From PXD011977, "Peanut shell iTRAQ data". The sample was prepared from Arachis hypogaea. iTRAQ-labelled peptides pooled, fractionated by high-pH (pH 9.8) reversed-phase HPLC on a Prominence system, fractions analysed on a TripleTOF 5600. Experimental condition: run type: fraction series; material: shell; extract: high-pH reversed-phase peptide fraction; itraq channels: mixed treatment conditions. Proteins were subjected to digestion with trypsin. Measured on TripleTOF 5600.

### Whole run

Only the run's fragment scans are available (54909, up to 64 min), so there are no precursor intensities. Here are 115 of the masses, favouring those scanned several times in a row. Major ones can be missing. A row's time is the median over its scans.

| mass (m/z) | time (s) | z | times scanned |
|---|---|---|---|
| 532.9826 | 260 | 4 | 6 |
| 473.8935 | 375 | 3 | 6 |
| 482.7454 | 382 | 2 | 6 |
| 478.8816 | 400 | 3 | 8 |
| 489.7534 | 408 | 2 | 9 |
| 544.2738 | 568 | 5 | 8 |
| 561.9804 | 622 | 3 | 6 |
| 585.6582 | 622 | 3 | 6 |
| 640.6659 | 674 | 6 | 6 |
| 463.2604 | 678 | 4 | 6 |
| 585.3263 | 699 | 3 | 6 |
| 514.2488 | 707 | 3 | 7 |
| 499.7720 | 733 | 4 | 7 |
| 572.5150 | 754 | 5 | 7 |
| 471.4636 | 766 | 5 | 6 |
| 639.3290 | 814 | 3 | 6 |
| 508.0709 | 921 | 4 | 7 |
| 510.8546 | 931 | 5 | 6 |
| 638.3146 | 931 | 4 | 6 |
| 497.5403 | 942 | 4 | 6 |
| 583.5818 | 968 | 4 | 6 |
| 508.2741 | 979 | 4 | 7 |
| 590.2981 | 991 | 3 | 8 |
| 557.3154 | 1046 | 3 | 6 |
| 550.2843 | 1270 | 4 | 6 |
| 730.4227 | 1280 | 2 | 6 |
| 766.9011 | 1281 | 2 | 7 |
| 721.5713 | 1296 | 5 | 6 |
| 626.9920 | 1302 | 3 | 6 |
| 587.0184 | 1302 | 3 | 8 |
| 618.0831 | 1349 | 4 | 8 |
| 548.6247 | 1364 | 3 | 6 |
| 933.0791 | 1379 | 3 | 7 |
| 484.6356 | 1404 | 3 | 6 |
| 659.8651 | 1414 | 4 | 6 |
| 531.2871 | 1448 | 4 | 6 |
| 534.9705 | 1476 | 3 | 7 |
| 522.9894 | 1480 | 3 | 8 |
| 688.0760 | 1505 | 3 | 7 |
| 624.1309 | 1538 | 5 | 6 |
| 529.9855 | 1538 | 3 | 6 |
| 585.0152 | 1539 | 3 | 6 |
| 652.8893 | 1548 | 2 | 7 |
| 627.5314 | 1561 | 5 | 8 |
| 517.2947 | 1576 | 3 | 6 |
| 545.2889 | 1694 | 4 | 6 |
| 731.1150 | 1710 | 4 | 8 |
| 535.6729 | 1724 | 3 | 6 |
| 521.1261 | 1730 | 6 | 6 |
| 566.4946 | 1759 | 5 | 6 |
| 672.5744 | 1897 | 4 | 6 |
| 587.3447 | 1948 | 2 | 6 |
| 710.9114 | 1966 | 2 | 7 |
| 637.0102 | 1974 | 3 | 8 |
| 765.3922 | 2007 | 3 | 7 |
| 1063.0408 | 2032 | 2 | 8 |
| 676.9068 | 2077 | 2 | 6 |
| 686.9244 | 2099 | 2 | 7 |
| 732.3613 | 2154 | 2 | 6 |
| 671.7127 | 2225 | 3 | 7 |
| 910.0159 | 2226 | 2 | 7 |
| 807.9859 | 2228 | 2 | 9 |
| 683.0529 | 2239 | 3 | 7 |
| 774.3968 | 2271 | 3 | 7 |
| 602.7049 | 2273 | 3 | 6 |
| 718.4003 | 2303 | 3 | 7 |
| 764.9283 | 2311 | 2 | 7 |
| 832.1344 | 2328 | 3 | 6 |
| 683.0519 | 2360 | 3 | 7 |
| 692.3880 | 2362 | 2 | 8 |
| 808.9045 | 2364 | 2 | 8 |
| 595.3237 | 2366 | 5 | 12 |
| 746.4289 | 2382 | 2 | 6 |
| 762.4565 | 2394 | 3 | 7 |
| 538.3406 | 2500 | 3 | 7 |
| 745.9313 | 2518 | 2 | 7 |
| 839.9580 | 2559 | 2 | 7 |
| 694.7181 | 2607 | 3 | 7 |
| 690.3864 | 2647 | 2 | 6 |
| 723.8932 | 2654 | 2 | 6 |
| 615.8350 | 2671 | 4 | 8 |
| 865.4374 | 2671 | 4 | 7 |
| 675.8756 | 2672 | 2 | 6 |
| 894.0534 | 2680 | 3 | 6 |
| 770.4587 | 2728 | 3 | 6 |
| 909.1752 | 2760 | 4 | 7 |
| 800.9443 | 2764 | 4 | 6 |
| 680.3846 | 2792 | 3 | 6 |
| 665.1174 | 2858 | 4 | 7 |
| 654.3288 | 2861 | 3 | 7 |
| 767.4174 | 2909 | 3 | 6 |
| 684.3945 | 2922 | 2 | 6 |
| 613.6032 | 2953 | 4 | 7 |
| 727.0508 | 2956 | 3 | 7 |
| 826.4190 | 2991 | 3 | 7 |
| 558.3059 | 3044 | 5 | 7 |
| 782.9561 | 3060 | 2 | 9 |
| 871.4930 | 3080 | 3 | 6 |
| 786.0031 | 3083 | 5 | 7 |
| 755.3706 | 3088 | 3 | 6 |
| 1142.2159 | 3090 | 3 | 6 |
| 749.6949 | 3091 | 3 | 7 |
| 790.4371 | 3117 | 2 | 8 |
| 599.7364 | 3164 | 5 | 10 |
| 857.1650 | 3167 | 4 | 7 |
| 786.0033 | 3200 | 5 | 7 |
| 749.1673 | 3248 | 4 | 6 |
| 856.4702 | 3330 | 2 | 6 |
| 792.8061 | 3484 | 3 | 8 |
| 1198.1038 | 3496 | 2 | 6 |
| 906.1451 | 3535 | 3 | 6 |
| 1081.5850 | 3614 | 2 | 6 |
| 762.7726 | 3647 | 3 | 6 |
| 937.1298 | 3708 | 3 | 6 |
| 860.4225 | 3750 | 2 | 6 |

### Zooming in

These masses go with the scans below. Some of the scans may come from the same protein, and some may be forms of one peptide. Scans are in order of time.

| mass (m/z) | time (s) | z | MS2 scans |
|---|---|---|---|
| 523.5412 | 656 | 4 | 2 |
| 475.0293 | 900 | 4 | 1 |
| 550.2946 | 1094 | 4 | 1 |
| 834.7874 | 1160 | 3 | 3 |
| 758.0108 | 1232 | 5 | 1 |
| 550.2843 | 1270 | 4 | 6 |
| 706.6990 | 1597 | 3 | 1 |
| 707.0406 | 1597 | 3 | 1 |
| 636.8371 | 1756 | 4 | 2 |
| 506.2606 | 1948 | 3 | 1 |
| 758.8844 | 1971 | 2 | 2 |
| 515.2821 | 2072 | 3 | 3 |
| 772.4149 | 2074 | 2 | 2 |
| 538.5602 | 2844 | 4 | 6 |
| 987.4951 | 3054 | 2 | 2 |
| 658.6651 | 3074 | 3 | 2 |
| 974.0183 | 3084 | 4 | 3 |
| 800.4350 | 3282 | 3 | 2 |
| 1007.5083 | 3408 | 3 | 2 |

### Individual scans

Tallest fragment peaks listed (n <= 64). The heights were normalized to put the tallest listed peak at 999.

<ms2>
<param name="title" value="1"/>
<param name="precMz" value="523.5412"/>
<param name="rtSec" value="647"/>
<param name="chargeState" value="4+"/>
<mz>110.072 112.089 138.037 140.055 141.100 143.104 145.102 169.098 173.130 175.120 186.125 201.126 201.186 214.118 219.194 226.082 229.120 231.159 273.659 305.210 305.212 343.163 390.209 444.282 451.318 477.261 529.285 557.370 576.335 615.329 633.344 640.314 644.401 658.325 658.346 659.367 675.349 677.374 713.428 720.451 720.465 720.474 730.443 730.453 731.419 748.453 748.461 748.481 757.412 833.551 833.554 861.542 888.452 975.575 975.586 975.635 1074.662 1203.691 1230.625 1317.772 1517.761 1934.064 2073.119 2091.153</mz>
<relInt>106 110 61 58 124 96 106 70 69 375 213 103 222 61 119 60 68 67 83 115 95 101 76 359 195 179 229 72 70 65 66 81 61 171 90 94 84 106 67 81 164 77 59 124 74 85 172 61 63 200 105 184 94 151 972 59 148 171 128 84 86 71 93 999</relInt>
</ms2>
Best match: (+304.21)-RLSSINVENVETNRR (prob. 99%)
From: Fructose-bisphosphate aldolase (Ahy_A07g032979, T2B9M0)
Ion assignments: 175.120 [y1] | 231.159 [b1^2] | 273.659 [y4^2] | 305.212 [intact tag] | 343.163 [int NVE] | 529.285 [y4-NH3] | 557.370 [b2-NH3] | 644.401 [b3-NH3] | 658.325 [y5-NH3] | 659.367 [b9^2] | 675.349 [y5] | 720.465 [a4] | 730.453 [b4-H2O] | 748.461 [b4] | 833.551 [a5] | 861.542 [b5] | 888.452 [y7] | 975.586 [b6] | 1074.662 [b7] | 1203.691 [b8] | 1230.625 [y10] | 1517.761 [y13] | 2091.153 [parent]

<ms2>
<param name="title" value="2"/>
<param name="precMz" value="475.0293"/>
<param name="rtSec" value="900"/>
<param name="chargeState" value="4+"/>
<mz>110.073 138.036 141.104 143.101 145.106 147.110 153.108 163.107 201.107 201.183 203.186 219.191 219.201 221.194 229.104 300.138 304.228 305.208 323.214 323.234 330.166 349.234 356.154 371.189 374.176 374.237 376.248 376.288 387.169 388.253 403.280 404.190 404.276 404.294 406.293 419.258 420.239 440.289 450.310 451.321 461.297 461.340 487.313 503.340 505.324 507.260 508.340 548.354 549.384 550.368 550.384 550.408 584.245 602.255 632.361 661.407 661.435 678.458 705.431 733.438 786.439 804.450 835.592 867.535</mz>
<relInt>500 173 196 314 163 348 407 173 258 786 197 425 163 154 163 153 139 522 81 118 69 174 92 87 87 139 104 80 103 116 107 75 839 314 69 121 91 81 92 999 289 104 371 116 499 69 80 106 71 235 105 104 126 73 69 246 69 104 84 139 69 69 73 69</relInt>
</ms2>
Best match: (+304.21)-VTPMASQSIQVK(+304.21) (prob. 65%)
From: a variant or close relative of Pyruvate kinase (Ahy_B05g078538, A0A444Z7B2), if the peptide is right
Ion assignments: 305.208 [intact tag] | 376.288 [a1] | 387.169 [int PMAS] | 404.276 [b1] | 451.321 [y1] | 487.313 [b2-H2O] | 505.324 [b2] | 550.384 [y2] | 602.255 [int PMASQS] | 661.407 [y3-NH3] | 678.458 [y3] | 786.439 [b5-H2O] | 804.450 [b5]

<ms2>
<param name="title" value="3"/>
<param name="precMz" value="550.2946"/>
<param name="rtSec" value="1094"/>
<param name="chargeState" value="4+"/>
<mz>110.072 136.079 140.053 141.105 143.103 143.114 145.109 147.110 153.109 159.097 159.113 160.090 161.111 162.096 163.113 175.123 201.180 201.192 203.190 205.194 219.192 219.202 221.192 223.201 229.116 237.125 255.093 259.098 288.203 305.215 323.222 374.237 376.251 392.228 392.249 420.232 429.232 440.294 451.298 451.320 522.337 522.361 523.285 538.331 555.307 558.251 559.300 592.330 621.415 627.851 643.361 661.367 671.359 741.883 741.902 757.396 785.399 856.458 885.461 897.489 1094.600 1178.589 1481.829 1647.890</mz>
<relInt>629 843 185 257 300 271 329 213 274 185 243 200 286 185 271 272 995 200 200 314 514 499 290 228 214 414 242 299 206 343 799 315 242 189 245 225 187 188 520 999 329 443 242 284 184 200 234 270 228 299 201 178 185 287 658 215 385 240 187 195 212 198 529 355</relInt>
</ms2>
Best match: RDGQTLNVLVTYDANSK(+304.21) (prob. 30%)
From: Legume lectin domain-containing protein (Ahy_A09g041438, A0A445BCR7), if the peptide is right
Ion assignments: 229.116 [b4^2] | 305.215 [intact tag] | 451.320 [y1] | 671.359 [b6] | 757.396 [a7] | 785.399 [b7]

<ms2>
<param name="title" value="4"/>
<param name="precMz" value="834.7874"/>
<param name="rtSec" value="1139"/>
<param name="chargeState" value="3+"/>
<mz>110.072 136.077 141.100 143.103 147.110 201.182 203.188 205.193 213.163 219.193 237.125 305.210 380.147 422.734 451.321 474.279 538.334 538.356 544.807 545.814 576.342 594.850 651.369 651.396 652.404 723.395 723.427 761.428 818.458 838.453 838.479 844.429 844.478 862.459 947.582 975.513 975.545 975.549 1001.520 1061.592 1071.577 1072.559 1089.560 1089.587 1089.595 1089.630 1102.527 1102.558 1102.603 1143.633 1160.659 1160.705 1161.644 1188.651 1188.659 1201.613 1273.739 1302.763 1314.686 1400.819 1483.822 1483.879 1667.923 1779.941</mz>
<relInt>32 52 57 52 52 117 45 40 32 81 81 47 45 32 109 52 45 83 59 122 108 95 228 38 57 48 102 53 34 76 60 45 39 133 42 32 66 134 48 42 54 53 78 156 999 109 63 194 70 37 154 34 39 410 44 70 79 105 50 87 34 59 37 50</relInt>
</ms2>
Best match: (+304.21)-RDGQTLNVLVTYDANSK(+304.21) (prob. 99%)
From: Legume lectin domain-containing protein (Ahy_A09g041438, A0A445BCR7)
Ion assignments: 136.077 [immonium Y] | 305.210 [intact tag] | 380.147 [int TYD] | 422.734 [b5-H2O^2] | 451.321 [y1] | 538.356 [y2] | 576.342 [b2] | 651.369 [b9^2] | 652.404 [y3] | 723.427 [y4] | 761.428 [b4] | 838.453 [y5] | 862.459 [b5] | 975.549 [b6] | 1001.520 [y6] | 1061.592 [a7] | 1071.577 [b7-H2O] | 1072.559 [b7-NH3] | 1089.595 [b7] | 1102.558 [y7] | 1160.659 [a8] | 1188.659 [b8] | 1201.613 [y8] | 1400.819 [b10] | 1483.879 [b11-H2O] | 1779.941 [b13]

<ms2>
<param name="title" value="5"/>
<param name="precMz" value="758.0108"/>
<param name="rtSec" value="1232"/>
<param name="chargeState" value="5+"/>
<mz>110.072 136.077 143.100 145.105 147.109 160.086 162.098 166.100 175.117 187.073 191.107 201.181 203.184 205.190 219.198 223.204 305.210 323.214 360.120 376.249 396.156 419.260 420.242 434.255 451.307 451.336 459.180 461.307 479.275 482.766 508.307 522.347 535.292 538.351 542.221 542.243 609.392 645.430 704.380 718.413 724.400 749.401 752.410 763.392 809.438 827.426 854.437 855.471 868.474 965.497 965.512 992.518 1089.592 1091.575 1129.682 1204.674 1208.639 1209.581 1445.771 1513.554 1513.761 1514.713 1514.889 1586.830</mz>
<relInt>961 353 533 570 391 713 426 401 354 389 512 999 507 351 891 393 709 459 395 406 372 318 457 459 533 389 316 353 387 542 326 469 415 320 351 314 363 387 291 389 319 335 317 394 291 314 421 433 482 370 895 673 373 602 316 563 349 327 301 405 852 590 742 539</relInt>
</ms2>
Best match: (+304.21)-ALNDHHVLLEGTLLK(+304.21)PNM(+15.99)VTPGSDSAK(+304.21) (prob. 90%)
From: Fructose-bisphosphate aldolase (Ahy_A07g032979, T2B9M0)
Ion assignments: 110.072 [immonium H] | 305.210 [intact tag] | 376.249 [b1] | 522.347 [y2] | 609.392 [y3] | 718.413 [b4] | 724.400 [y4] | 752.410 [b11^2] | 855.471 [b5] | 868.474 [y6] | 965.512 [y7] | 992.518 [b6] | 1091.575 [b7] | 1204.674 [b8] | 1586.830 [b12-H2O]

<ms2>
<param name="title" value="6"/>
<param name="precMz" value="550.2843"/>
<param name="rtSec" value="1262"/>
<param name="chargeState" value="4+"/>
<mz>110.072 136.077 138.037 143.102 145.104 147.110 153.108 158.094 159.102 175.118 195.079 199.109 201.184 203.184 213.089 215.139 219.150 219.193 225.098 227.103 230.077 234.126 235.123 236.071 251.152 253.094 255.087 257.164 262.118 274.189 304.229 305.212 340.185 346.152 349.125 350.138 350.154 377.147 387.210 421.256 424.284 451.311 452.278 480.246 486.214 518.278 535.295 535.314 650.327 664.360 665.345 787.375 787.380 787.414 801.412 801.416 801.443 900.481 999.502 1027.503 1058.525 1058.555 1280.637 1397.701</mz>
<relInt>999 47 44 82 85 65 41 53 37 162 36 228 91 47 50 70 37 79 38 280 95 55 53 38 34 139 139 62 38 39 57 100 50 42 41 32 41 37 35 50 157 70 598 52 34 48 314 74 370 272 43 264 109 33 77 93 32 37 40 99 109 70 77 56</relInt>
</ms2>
Best match: (+304.21)-FPDHPEIGTLHDNFVR (prob. 99%)
From: Long-chain-fatty-acid--CoA ligase (Ahy_B05g078614, A0A444Z7I1)
Ion assignments: 110.072 [immonium H] | 158.094 [y1-NH3] | 175.118 [y1] | 215.139 [int TL] | 225.098 [int DH-CO] | 227.103 [int PE] | 230.077 [int DN] | 253.094 [int DH] | 257.164 [y2-NH3] | 262.118 [int NF] | 274.189 [y2] | 305.212 [intact tag] | 340.185 [int PEI] | 377.147 [int DNF] | 421.256 [y3] | 424.284 [a1] | 452.278 [b1] | 518.278 [y4-NH3] | 535.295 [y4] | 650.327 [y5] | 664.360 [b3] | 787.380 [y6] | 801.416 [b4] | 900.481 [y7] | 1027.503 [b6] | 1058.525 [y9] | 1280.637 [b9-H2O] | 1397.701 [y12]

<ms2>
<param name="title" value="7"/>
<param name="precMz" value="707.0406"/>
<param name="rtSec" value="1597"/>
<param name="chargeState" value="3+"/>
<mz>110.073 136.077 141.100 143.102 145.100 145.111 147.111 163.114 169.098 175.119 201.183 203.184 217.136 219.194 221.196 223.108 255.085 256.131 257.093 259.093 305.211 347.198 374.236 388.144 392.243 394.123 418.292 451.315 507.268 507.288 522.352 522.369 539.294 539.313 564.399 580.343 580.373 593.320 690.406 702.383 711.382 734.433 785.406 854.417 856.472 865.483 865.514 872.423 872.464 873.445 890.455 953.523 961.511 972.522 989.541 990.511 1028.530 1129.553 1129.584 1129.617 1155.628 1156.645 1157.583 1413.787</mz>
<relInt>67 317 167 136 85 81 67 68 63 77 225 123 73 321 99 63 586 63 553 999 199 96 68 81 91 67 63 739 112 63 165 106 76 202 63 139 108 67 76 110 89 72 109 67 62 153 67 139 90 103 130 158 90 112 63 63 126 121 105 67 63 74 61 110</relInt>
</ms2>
Best match: (+304.21)-SFYTSVPASYMEK(+304.21) at M+1 (prob. 90%)
From: DUF7903 domain-containing protein (Ahy_B01g051671, A0A445AMH8)
Ion assignments: 136.077 [immonium Y] | 256.131 [int PAS] | 305.211 [intact tag] | 347.198 [y3-H2O^2] | 392.243 [b1] | 451.315 [y1] | 539.313 [b2] | 702.383 [b3] | 785.406 [b4-H2O] | 890.455 [b5] | 961.511 [y5] | 989.541 [b6] | 1129.584 [y7]

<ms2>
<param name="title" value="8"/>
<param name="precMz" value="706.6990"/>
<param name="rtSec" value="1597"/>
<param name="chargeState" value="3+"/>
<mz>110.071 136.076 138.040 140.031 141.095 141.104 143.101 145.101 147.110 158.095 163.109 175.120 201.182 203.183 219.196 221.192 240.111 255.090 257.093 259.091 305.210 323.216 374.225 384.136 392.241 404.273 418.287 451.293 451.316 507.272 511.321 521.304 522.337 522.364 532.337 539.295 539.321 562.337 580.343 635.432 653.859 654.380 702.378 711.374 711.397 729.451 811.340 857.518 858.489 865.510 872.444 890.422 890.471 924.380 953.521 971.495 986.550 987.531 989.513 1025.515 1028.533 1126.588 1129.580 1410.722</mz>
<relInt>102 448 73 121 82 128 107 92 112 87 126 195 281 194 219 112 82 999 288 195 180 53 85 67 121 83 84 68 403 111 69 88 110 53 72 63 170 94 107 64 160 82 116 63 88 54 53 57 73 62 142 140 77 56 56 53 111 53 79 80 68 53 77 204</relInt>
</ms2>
Best match: (+304.21)-SFYTSVPASYMEK(+304.21) (prob. 99%)
From: DUF7903 domain-containing protein (Ahy_B01g051671, A0A445AMH8)
Ion assignments: 136.076 [immonium Y] | 305.210 [intact tag] | 392.241 [b1] | 451.316 [y1] | 511.321 [a2] | 521.304 [b2-H2O] | 539.321 [b2] | 702.378 [b3] | 711.397 [y3] | 872.444 [b5-H2O] | 890.471 [b5] | 971.495 [b6-H2O] | 989.513 [b6] | 1129.580 [y7]

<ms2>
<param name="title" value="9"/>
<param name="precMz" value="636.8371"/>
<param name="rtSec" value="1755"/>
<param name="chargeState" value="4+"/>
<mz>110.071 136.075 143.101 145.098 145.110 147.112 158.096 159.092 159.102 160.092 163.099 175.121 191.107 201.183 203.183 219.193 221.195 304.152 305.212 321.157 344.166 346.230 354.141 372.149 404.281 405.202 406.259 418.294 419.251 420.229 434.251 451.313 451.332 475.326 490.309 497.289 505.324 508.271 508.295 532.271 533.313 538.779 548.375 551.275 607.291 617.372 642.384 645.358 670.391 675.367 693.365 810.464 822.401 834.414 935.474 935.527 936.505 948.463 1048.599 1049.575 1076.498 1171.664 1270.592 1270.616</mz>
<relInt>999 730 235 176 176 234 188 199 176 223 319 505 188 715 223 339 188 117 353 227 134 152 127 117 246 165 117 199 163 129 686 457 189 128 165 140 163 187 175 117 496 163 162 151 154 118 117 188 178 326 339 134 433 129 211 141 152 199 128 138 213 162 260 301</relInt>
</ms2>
Best match: (+304.21)-EVHYN(+0.98)QHGLLLLEGQGIYR (prob. 90%); alternatively (+304.21)-EVHYNQ(+0.98)HGLLLLEGQGIYR (prob. 5%)
From: Cupin type-2 domain-containing protein (Ahy_B01g053506, A0A445ARW1)
Ion assignments (best match): 110.071 [immonium H] | 136.075 [immonium Y] | 175.121 [y1] | 305.212 [intact tag] | 321.157 [y2-NH3] | 372.149 [int EGQG] | 405.202 [b7^3] | 406.259 [a1] | 434.251 [b1] | 505.324 [a2] | 508.295 [y4] | 533.313 [b2] | 538.779 [b6^2] | 607.291 [b7^2] | 642.384 [a3] | 670.391 [b3] | 693.365 [y6] | 822.401 [y7] | 948.463 [b5] | 1048.599 [y9] | 1270.616 [b8]

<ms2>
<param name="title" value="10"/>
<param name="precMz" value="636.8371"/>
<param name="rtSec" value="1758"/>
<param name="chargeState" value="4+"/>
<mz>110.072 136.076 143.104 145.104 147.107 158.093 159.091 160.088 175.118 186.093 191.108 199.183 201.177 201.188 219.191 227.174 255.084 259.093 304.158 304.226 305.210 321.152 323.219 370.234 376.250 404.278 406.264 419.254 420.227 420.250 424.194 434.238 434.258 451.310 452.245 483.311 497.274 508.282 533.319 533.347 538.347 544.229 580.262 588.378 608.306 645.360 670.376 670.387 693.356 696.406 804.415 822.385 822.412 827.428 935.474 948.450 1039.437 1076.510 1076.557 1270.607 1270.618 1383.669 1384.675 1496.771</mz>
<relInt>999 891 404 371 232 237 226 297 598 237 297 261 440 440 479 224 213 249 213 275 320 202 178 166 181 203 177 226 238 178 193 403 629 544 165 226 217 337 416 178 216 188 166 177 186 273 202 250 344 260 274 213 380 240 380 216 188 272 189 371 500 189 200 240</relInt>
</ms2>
Same precursor as scan 9 and at about the same time. The peaks in common include scan 9's b2, b3, b5, b8, y1, y4, y6 and y7.
Best match: (+304.21)-EVHYN(+0.98)QHGLLLLEGQGIYR (prob. 85%); alternatively (+304.21)-EVHYNQ(+0.98)HGLLLLEGQGIYR (prob. 10%)
From: Cupin type-2 domain-containing protein (Ahy_B01g053506, A0A445ARW1)
Ion assignments (best match): 110.072 [immonium H] | 136.076 [immonium Y] | 158.093 [y1-NH3] | 175.118 [y1] | 305.210 [intact tag] | 321.152 [y2-NH3] | 406.264 [a1] | 434.238 [y3-NH3] | 434.258 [b1] | 508.282 [y4] | 533.319 [b2] | 670.387 [b3] | 693.356 [y6] | 804.415 [y7-H2O] | 822.412 [y7] | 935.474 [y8] | 948.450 [b5] | 1076.510 [b6] | 1270.607 [b8] | 1383.669 [b9] | 1384.675 [b9 isotope] | 1496.771 [b10]

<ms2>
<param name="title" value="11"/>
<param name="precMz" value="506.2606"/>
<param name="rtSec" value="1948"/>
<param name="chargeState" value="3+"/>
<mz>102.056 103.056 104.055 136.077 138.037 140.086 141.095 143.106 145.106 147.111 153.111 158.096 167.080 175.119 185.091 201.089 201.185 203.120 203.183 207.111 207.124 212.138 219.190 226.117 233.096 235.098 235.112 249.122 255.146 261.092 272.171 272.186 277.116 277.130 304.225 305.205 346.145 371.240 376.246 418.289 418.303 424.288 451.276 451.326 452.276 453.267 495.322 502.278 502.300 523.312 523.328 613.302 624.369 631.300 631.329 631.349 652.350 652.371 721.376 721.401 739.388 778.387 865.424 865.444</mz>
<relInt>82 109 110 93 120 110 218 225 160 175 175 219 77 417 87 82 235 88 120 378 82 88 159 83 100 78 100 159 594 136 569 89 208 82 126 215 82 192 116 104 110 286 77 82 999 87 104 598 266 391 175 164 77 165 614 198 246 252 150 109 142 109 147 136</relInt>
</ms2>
Best match: (+304.21)-FAESFEMVPR (prob. 99%)
From: CCT-theta (Ahy_A10g046958, A0A445B155)
Ion assignments: 102.056 [immonium E] | 104.055 [immonium M] | 175.119 [y1] | 233.096 [int EM-CO] | 249.122 [int FE-CO] | 255.146 [y2-NH3] | 261.092 [int EM] | 272.171 [y2] | 277.116 [int FE] | 371.240 [y3] | 424.288 [a1] | 452.276 [b1] | 495.322 [a2] | 502.278 [y4] | 523.312 [b2] | 613.302 [y5-H2O] | 624.369 [a3] | 631.329 [y5] | 652.371 [b3] | 721.376 [b4-H2O] | 739.388 [b4] | 778.387 [y6] | 865.424 [y7]

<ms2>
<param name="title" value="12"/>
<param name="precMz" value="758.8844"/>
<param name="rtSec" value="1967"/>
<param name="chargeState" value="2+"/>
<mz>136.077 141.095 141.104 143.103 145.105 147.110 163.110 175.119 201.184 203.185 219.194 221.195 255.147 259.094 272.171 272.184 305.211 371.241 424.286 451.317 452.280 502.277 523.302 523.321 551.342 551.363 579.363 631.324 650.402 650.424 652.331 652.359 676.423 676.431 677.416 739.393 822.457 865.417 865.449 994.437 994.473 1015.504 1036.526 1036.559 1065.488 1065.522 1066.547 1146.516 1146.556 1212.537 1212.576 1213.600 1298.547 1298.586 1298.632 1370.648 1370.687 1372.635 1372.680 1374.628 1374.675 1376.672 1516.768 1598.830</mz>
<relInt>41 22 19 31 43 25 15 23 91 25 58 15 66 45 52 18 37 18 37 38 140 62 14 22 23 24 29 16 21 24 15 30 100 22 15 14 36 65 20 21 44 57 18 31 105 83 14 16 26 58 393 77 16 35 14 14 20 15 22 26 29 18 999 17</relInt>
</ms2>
Same neutral mass as scan 11, in a different charge state and at about the same time. Recurring here: scan 11's b3, b4, y1, y2, y3, y4, y5 and y7.
Best match: (+304.21)-FAESFEMVPR (prob. 99%)
From: CCT-theta (Ahy_A10g046958, A0A445B155)
Ion assignments: 175.119 [y1] | 255.147 [y2-NH3] | 272.171 [y2] | 305.211 [intact tag] | 371.241 [y3] | 424.286 [a1] | 452.280 [b1] | 502.277 [y4] | 523.321 [b2] | 631.324 [y5] | 652.359 [b3] | 739.393 [b4] | 865.417 [y7] | 994.473 [y8] | 1015.504 [b6] | 1065.488 [y9] | 1146.556 [b7] | 1516.768 [parent]

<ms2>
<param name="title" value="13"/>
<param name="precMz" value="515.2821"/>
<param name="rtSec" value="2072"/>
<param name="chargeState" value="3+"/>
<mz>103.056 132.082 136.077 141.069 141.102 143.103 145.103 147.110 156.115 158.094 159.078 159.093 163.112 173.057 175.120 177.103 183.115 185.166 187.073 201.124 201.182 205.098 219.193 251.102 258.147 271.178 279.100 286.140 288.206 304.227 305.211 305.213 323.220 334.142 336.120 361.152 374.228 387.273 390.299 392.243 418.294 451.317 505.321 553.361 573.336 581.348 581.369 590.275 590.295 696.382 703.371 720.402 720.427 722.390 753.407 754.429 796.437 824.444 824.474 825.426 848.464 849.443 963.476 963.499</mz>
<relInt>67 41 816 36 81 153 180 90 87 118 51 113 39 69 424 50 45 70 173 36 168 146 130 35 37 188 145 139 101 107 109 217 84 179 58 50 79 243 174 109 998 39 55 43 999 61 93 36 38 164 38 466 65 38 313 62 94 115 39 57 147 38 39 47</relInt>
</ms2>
Best match: (+304.21)-LYDGAFGEVLR (prob. 99%)
From: Sucrose synthase (Ahy_B03g065216, A0A445A116)
Ion assignments: 136.077 [immonium Y] | 158.094 [y1-NH3] | 159.078 [int GE-CO] | 173.057 [int DG] | 175.120 [y1] | 177.103 [int FG-CO] | 187.073 [int GE] | 205.098 [int FG] | 251.102 [int YD-CO] | 271.178 [y2-NH3] | 279.100 [int YD] | 286.140 [int GEV] | 288.206 [y2] | 305.213 [intact tag] | 334.142 [int FGE] | 336.120 [int YDG] | 387.273 [y3] | 390.299 [a1] | 418.294 [b1] | 553.361 [a2] | 573.336 [y5] | 581.369 [b2] | 696.382 [b3] | 703.371 [y6-NH3] | 720.402 [y6] | 753.407 [b4] | 824.444 [b5] | 848.464 [y8] | 963.499 [y9]

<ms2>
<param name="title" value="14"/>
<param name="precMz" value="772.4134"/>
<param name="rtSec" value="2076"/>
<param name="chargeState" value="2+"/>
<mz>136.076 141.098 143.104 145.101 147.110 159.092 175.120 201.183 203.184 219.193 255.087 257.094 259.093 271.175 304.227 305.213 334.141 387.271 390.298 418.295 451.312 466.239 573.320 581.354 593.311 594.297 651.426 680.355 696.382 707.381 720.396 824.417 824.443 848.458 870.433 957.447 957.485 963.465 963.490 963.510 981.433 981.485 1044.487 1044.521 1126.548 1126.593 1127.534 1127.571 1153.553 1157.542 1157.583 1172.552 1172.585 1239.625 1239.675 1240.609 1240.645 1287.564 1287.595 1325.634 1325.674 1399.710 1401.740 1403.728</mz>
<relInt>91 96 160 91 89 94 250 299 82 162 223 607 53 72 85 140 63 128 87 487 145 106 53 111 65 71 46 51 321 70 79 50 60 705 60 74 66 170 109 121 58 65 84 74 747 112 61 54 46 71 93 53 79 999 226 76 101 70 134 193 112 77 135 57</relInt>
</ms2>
The same neutral mass as scan 13, in a different charge state and at about the same time. The peaks in common include scan 13's b2, b3, b5, y1, y3, y6, y8 and y9.
Best match: (+304.21)-LYDGAFGEVLR (prob. 99%)
From: Sucrose synthase (Ahy_B03g065216, A0A445A116)
Ion assignments: 136.076 [immonium Y] | 175.120 [y1] | 271.175 [y2-NH3] | 305.213 [intact tag] | 334.141 [int FGE] | 387.271 [y3] | 390.298 [a1] | 418.295 [b1] | 581.354 [b2] | 696.382 [b3] | 720.396 [y6] | 824.443 [b5] | 848.458 [y8] | 963.490 [y9] | 1126.548 [y10] | 1157.583 [b8]

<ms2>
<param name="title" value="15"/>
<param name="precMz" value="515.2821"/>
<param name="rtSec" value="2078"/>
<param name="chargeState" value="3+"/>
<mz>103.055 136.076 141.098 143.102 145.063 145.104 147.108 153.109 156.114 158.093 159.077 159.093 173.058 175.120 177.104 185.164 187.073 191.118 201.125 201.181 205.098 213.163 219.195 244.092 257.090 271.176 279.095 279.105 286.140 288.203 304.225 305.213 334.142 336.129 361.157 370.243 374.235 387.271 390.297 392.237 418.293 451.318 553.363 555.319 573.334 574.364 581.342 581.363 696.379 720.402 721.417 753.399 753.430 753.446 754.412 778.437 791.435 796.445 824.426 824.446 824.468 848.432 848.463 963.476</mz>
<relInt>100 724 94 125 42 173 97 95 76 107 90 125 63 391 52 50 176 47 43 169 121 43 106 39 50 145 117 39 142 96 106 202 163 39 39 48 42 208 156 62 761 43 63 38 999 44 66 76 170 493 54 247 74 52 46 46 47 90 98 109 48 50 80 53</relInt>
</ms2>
Same precursor as scan 13 and at about the same time. Shared peaks include that scan's b4, b5, y1, y2, y3, y5, y6 and y8.
Best match: (+304.21)-LYDGAFGEVLR (prob. 99%)
From: Sucrose synthase (Ahy_B03g065216, A0A445A116)
Ion assignments: 136.076 [immonium Y] | 158.093 [y1-NH3] | 175.120 [y1] | 177.104 [int FG-CO] | 205.098 [int FG] | 244.092 [int DGA] | 271.176 [y2-NH3] | 279.095 [int YD] | 286.140 [int GEV] | 288.203 [y2] | 305.213 [intact tag] | 334.142 [int FGE] | 370.243 [y3-NH3] | 387.271 [y3] | 390.297 [a1] | 418.293 [b1] | 553.363 [a2] | 555.319 [y5-H2O] | 573.334 [y5] | 581.363 [b2] | 696.379 [b3] | 720.402 [y6] | 753.399 [b4] | 791.435 [y7] | 796.445 [a5] | 824.446 [b5] | 848.463 [y8] | 963.476 [y9]

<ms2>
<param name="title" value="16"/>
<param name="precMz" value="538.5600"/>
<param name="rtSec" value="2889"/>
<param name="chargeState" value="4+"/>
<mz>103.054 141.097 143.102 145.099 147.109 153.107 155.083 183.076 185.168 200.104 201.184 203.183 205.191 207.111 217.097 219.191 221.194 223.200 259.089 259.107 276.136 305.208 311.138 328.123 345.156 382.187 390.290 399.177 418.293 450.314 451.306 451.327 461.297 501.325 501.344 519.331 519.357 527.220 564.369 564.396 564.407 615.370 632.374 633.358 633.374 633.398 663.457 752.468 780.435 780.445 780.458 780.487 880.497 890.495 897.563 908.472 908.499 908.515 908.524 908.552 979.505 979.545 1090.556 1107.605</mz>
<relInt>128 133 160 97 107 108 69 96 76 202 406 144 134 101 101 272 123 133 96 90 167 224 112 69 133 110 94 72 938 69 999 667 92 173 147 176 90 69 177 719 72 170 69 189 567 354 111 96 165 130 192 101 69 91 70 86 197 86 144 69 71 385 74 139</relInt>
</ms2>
Best match: (+304.21)-LTNFQAQFSFVIK(+304.21) (prob. 99%)
From: Legume lectin domain-containing protein (Ahy_A09g041438, A0A445BCR7)
Ion assignments: 418.293 [b1] | 451.327 [y1] | 501.325 [b2-H2O] | 564.407 [y2] | 615.370 [b3-H2O] | 633.398 [b3] | 780.458 [b4] | 890.495 [b5-H2O] | 897.563 [y5] | 908.515 [b5] | 979.545 [b6] | 1107.605 [b7]

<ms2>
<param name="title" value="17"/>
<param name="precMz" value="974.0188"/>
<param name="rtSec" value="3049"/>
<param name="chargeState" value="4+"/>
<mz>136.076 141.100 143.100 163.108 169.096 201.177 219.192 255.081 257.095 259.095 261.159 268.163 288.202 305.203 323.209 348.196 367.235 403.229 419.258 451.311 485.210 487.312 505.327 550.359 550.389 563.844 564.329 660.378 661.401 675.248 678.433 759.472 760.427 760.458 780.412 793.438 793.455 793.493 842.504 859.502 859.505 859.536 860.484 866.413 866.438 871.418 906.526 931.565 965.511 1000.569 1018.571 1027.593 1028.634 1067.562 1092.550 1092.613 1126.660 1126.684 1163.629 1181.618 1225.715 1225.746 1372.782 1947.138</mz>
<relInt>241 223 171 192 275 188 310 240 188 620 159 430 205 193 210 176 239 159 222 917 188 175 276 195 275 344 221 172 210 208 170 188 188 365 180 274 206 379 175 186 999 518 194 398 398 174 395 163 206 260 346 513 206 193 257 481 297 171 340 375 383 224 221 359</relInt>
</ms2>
Best match: (+304.21)-TVPSAVPAVVFLSGGQSEEEATLNLN(+0.98)AIN(+0.98)QVK(+304.21) (prob. 70%)
From: Fructose-bisphosphate aldolase (Ahy_A07g032979, T2B9M0), if the peptide is right
Ion assignments: 268.163 [int AVP] | 367.235 [int VPAV] | 451.311 [y1] | 487.312 [b2-H2O] | 505.327 [b2] | 550.389 [y2] | 660.378 [y9^2] | 678.433 [y3] | 760.458 [b5] | 859.505 [b6] | 1027.593 [b8] | 1092.613 [y7] | 1126.684 [b9] | 1225.746 [b10]

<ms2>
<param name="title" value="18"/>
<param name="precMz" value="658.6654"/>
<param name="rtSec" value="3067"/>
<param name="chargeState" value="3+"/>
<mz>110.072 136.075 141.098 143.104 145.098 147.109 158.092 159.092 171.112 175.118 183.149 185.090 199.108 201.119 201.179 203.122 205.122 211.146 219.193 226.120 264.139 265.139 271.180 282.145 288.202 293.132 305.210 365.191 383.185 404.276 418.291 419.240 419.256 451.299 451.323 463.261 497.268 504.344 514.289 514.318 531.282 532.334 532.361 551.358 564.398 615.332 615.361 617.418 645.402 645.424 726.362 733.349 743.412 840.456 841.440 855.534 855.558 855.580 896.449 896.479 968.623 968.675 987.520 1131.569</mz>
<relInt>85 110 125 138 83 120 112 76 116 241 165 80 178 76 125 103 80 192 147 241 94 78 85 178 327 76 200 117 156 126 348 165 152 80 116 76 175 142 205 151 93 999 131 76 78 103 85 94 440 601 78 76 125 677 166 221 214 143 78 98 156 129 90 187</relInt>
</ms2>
Best match: (+304.21)-VFSFDLLDSDGGEIR (prob. 90%)
From: Replication protein A subunit (Ahy_Scaffold1g107337, A0A444WVB3)
Ion assignments: 158.092 [y1-NH3] | 175.118 [y1] | 271.180 [y2-NH3] | 288.202 [y2] | 305.210 [intact tag] | 404.276 [b1] | 531.282 [y5] | 551.358 [b2] | 733.349 [y7]

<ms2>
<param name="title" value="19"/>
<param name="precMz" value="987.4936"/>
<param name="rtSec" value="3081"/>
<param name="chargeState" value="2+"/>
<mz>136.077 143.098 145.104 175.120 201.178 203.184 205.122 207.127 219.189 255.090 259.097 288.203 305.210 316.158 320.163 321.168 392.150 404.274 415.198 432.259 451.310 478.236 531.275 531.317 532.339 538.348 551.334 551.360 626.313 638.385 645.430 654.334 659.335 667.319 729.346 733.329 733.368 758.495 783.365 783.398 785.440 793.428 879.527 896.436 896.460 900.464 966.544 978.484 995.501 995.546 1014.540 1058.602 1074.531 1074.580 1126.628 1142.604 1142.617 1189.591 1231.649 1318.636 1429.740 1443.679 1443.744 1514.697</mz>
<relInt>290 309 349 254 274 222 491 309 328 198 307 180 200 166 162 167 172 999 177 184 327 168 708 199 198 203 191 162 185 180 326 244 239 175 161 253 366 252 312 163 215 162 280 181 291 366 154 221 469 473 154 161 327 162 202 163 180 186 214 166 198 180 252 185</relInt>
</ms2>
Same neutral mass as scan 18, at another charge and at about the same time. Shared peaks include scan 18's b1, b2, y1 and y2.
Best match: (+304.21)-VFSFDLLDSDGGEIR (prob. 99%)
From: Replication protein A subunit (Ahy_Scaffold1g107337, A0A444WVB3)
Ion assignments: 175.120 [y1] | 288.203 [y2] | 305.210 [intact tag] | 404.274 [b1] | 551.360 [b2] | 638.385 [b3] | 785.440 [b4] | 900.464 [b5] | 995.546 [b6-H2O] | 1074.531 [y10] | 1126.628 [b7] | 1189.591 [y11] | 1318.636 [y12-H2O] | 1443.744 [b10]

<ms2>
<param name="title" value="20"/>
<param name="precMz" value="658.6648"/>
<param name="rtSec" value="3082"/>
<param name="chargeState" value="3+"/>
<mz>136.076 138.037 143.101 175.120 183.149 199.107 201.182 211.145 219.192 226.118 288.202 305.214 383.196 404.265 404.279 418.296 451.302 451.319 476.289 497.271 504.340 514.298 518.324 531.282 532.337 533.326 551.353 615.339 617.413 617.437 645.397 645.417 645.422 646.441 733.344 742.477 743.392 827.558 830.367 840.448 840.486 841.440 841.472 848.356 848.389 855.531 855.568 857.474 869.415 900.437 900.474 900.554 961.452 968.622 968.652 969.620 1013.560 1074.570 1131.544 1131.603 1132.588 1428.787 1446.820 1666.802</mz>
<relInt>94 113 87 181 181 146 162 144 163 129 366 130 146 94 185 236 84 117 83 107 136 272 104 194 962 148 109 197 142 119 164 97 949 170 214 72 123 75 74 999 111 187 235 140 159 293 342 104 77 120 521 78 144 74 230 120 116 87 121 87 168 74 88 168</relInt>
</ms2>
Same neutral mass as scan 19, at another charge and at about the same time. Shared peaks include that scan's b1, b2, b5, y1 and y2.
Best match: (+304.21)-VFSFDLLDSDGGEIR (prob. 99%)
From: Replication protein A subunit (Ahy_Scaffold1g107337, A0A444WVB3)
Ion assignments: 175.120 [y1] | 288.202 [y2] | 305.214 [intact tag] | 404.279 [b1] | 531.282 [y5] | 551.353 [b2] | 733.344 [y7] | 830.367 [y8-H2O] | 848.389 [y8] | 900.474 [b5] | 961.452 [y9] | 1013.560 [b6]

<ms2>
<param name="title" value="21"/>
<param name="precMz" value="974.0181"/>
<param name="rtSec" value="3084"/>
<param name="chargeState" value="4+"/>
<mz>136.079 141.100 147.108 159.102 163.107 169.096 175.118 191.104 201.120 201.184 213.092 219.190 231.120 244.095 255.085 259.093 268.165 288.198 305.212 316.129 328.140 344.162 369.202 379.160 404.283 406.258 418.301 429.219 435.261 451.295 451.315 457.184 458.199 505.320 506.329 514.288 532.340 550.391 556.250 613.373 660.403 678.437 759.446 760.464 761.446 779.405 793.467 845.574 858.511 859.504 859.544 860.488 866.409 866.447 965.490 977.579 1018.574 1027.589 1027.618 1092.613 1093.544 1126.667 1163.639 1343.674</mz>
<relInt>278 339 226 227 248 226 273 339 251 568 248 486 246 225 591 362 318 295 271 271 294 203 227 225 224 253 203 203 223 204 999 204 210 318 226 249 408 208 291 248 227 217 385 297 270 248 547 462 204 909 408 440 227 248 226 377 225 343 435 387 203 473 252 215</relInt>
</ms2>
Best match: (+304.21)-TVPSAVPAVVFLSGGQSEEEATLNLN(+0.98)AIN(+0.98)QVK(+304.21) (prob. 85%)
From: Fructose-bisphosphate aldolase (Ahy_A07g032979, T2B9M0)
Ion assignments: 268.165 [int AVP] | 305.212 [intact tag] | 406.258 [b1] | 451.315 [y1] | 505.320 [b2] | 550.391 [y2] | 678.437 [y3] | 760.464 [b5] | 793.467 [y4] | 859.504 [b6] | 977.579 [y6] | 1027.618 [b8] | 1092.613 [y7] | 1126.667 [b9]

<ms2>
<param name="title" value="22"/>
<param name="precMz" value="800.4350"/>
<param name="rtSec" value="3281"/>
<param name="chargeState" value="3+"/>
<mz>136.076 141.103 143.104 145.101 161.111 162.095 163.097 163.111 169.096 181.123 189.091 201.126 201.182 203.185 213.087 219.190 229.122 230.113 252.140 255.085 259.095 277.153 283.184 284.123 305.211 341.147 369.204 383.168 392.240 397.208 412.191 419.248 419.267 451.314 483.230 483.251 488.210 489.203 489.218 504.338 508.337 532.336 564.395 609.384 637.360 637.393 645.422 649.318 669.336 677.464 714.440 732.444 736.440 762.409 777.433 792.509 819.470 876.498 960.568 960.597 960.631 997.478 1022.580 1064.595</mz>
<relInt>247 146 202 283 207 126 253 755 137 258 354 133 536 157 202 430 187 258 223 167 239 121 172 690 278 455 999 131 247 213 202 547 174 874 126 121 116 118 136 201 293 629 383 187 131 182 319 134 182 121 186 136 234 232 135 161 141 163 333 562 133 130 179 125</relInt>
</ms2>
Best match: unknown

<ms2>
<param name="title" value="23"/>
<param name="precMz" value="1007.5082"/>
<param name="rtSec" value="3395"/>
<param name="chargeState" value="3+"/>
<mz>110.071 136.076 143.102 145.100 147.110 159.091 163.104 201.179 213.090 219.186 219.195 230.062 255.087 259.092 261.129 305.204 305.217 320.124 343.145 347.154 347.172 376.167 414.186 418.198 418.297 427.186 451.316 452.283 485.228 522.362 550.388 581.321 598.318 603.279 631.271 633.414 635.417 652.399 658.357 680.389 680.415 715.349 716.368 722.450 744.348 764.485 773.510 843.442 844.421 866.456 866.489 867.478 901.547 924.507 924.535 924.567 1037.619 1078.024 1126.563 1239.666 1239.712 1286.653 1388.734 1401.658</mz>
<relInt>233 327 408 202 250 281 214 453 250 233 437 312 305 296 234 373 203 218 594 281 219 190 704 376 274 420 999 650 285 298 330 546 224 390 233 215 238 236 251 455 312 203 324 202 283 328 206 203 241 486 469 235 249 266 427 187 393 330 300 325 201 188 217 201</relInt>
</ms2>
Best match: (+304.21)-FEVWPYLETYTEDAAHELAK(+304.21) (prob. 99%)
From: Sucrose synthase (Ahy_B03g065216, A0A445A116)
Ion assignments: 110.071 [immonium H] | 136.076 [immonium Y] | 159.091 [immonium W] | 451.316 [y1] | 452.283 [b1] | 522.362 [y2] | 581.321 [b2] | 652.399 [a3] | 680.389 [b3] | 764.485 [y4] | 866.456 [b4] | 901.547 [y5] | 1239.666 [b7] | 1388.734 [y10]

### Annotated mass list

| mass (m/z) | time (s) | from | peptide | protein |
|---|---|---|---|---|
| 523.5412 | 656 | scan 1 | (+304.21)-RLSSINVENVETNRR | Fructose-bisphosphate aldolase (T2B9M0) |
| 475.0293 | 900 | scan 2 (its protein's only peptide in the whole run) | (+304.21)-VTPMASQSIQVK(+304.21) (uncertain) | a variant or close relative of Pyruvate kinase (A0A444Z7B2), if the peptide is right (rests on one peptide) |
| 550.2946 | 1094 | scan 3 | RDGQTLNVLVTYDANSK(+304.21) (only a guess) | Legume lectin domain-containing protein (A0A445BCR7), if the peptide is right |
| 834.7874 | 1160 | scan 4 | (+304.21)-RDGQTLNVLVTYDANSK(+304.21) | Legume lectin domain-containing protein (A0A445BCR7) |
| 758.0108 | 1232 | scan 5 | (+304.21)-ALNDHHVLLEGTLLK(+304.21)PNM(+15.99)VTPGSDSAK(+304.21) | Fructose-bisphosphate aldolase (T2B9M0) |
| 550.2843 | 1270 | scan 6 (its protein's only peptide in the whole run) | (+304.21)-FPDHPEIGTLHDNFVR | Long-chain-fatty-acid--CoA ligase (A0A444Z7I1) (rests on one peptide) |
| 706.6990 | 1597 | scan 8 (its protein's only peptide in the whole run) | (+304.21)-SFYTSVPASYMEK(+304.21) | DUF7903 domain-containing protein (A0A445AMH8) (rests on one peptide) |
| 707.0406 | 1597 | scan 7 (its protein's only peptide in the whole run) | (+304.21)-SFYTSVPASYMEK(+304.21) at M+1 | DUF7903 domain-containing protein (A0A445AMH8) (rests on one peptide) |
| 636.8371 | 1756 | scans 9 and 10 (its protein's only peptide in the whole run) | (+304.21)-EVHYN(+0.98)QHGLLLLEGQGIYR (site uncertain) | Cupin type-2 domain-containing protein (A0A445ARW1) (rests on one peptide) |
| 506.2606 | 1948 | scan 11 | (+304.21)-FAESFEMVPR | CCT-theta (A0A445B155) |
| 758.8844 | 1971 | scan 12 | (+304.21)-FAESFEMVPR | CCT-theta (A0A445B155) |
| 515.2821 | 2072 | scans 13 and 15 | (+304.21)-LYDGAFGEVLR | Sucrose synthase (A0A445A116) |
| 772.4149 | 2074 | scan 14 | (+304.21)-LYDGAFGEVLR | Sucrose synthase (A0A445A116) |
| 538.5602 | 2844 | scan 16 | (+304.21)-LTNFQAQFSFVIK(+304.21) | Legume lectin domain-containing protein (A0A445BCR7) |
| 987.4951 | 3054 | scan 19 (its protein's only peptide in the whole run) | (+304.21)-VFSFDLLDSDGGEIR | Replication protein A subunit (A0A444WVB3) (rests on one peptide) |
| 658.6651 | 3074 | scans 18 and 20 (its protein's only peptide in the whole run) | (+304.21)-VFSFDLLDSDGGEIR | Replication protein A subunit (A0A444WVB3) (rests on one peptide) |
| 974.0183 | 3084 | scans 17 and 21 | (+304.21)-TVPSAVPAVVFLSGGQSEEEATLNLN(+0.98)AIN(+0.98)QVK(+304.21) | Fructose-bisphosphate aldolase (T2B9M0) |
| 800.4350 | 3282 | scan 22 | unassigned | - |
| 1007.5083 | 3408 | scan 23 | (+304.21)-FEVWPYLETYTEDAAHELAK(+304.21) | Sucrose synthase (A0A445A116) |

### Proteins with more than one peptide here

- Scans 1, 5 and 21: 3 peptides of Fructose-bisphosphate aldolase (Ahy_A07g032979, T2B9M0). These scans cover residues 39-53, 211-237 and 254-285 of its 358 residues. Scan 17 may belong here too.
- Scans 4 and 16: 2 peptides of Legume lectin domain-containing protein (Ahy_A09g041438, A0A445BCR7). These scans cover residues 95-107 and 194-210 of its 281 residues. Scan 3 may belong here too.
- Scans 13, 14, 15 and 23: 2 peptides of Sucrose synthase (Ahy_B03g065216, A0A445A116). These scans cover residues 59-69 and 386-405 of its 810 residues.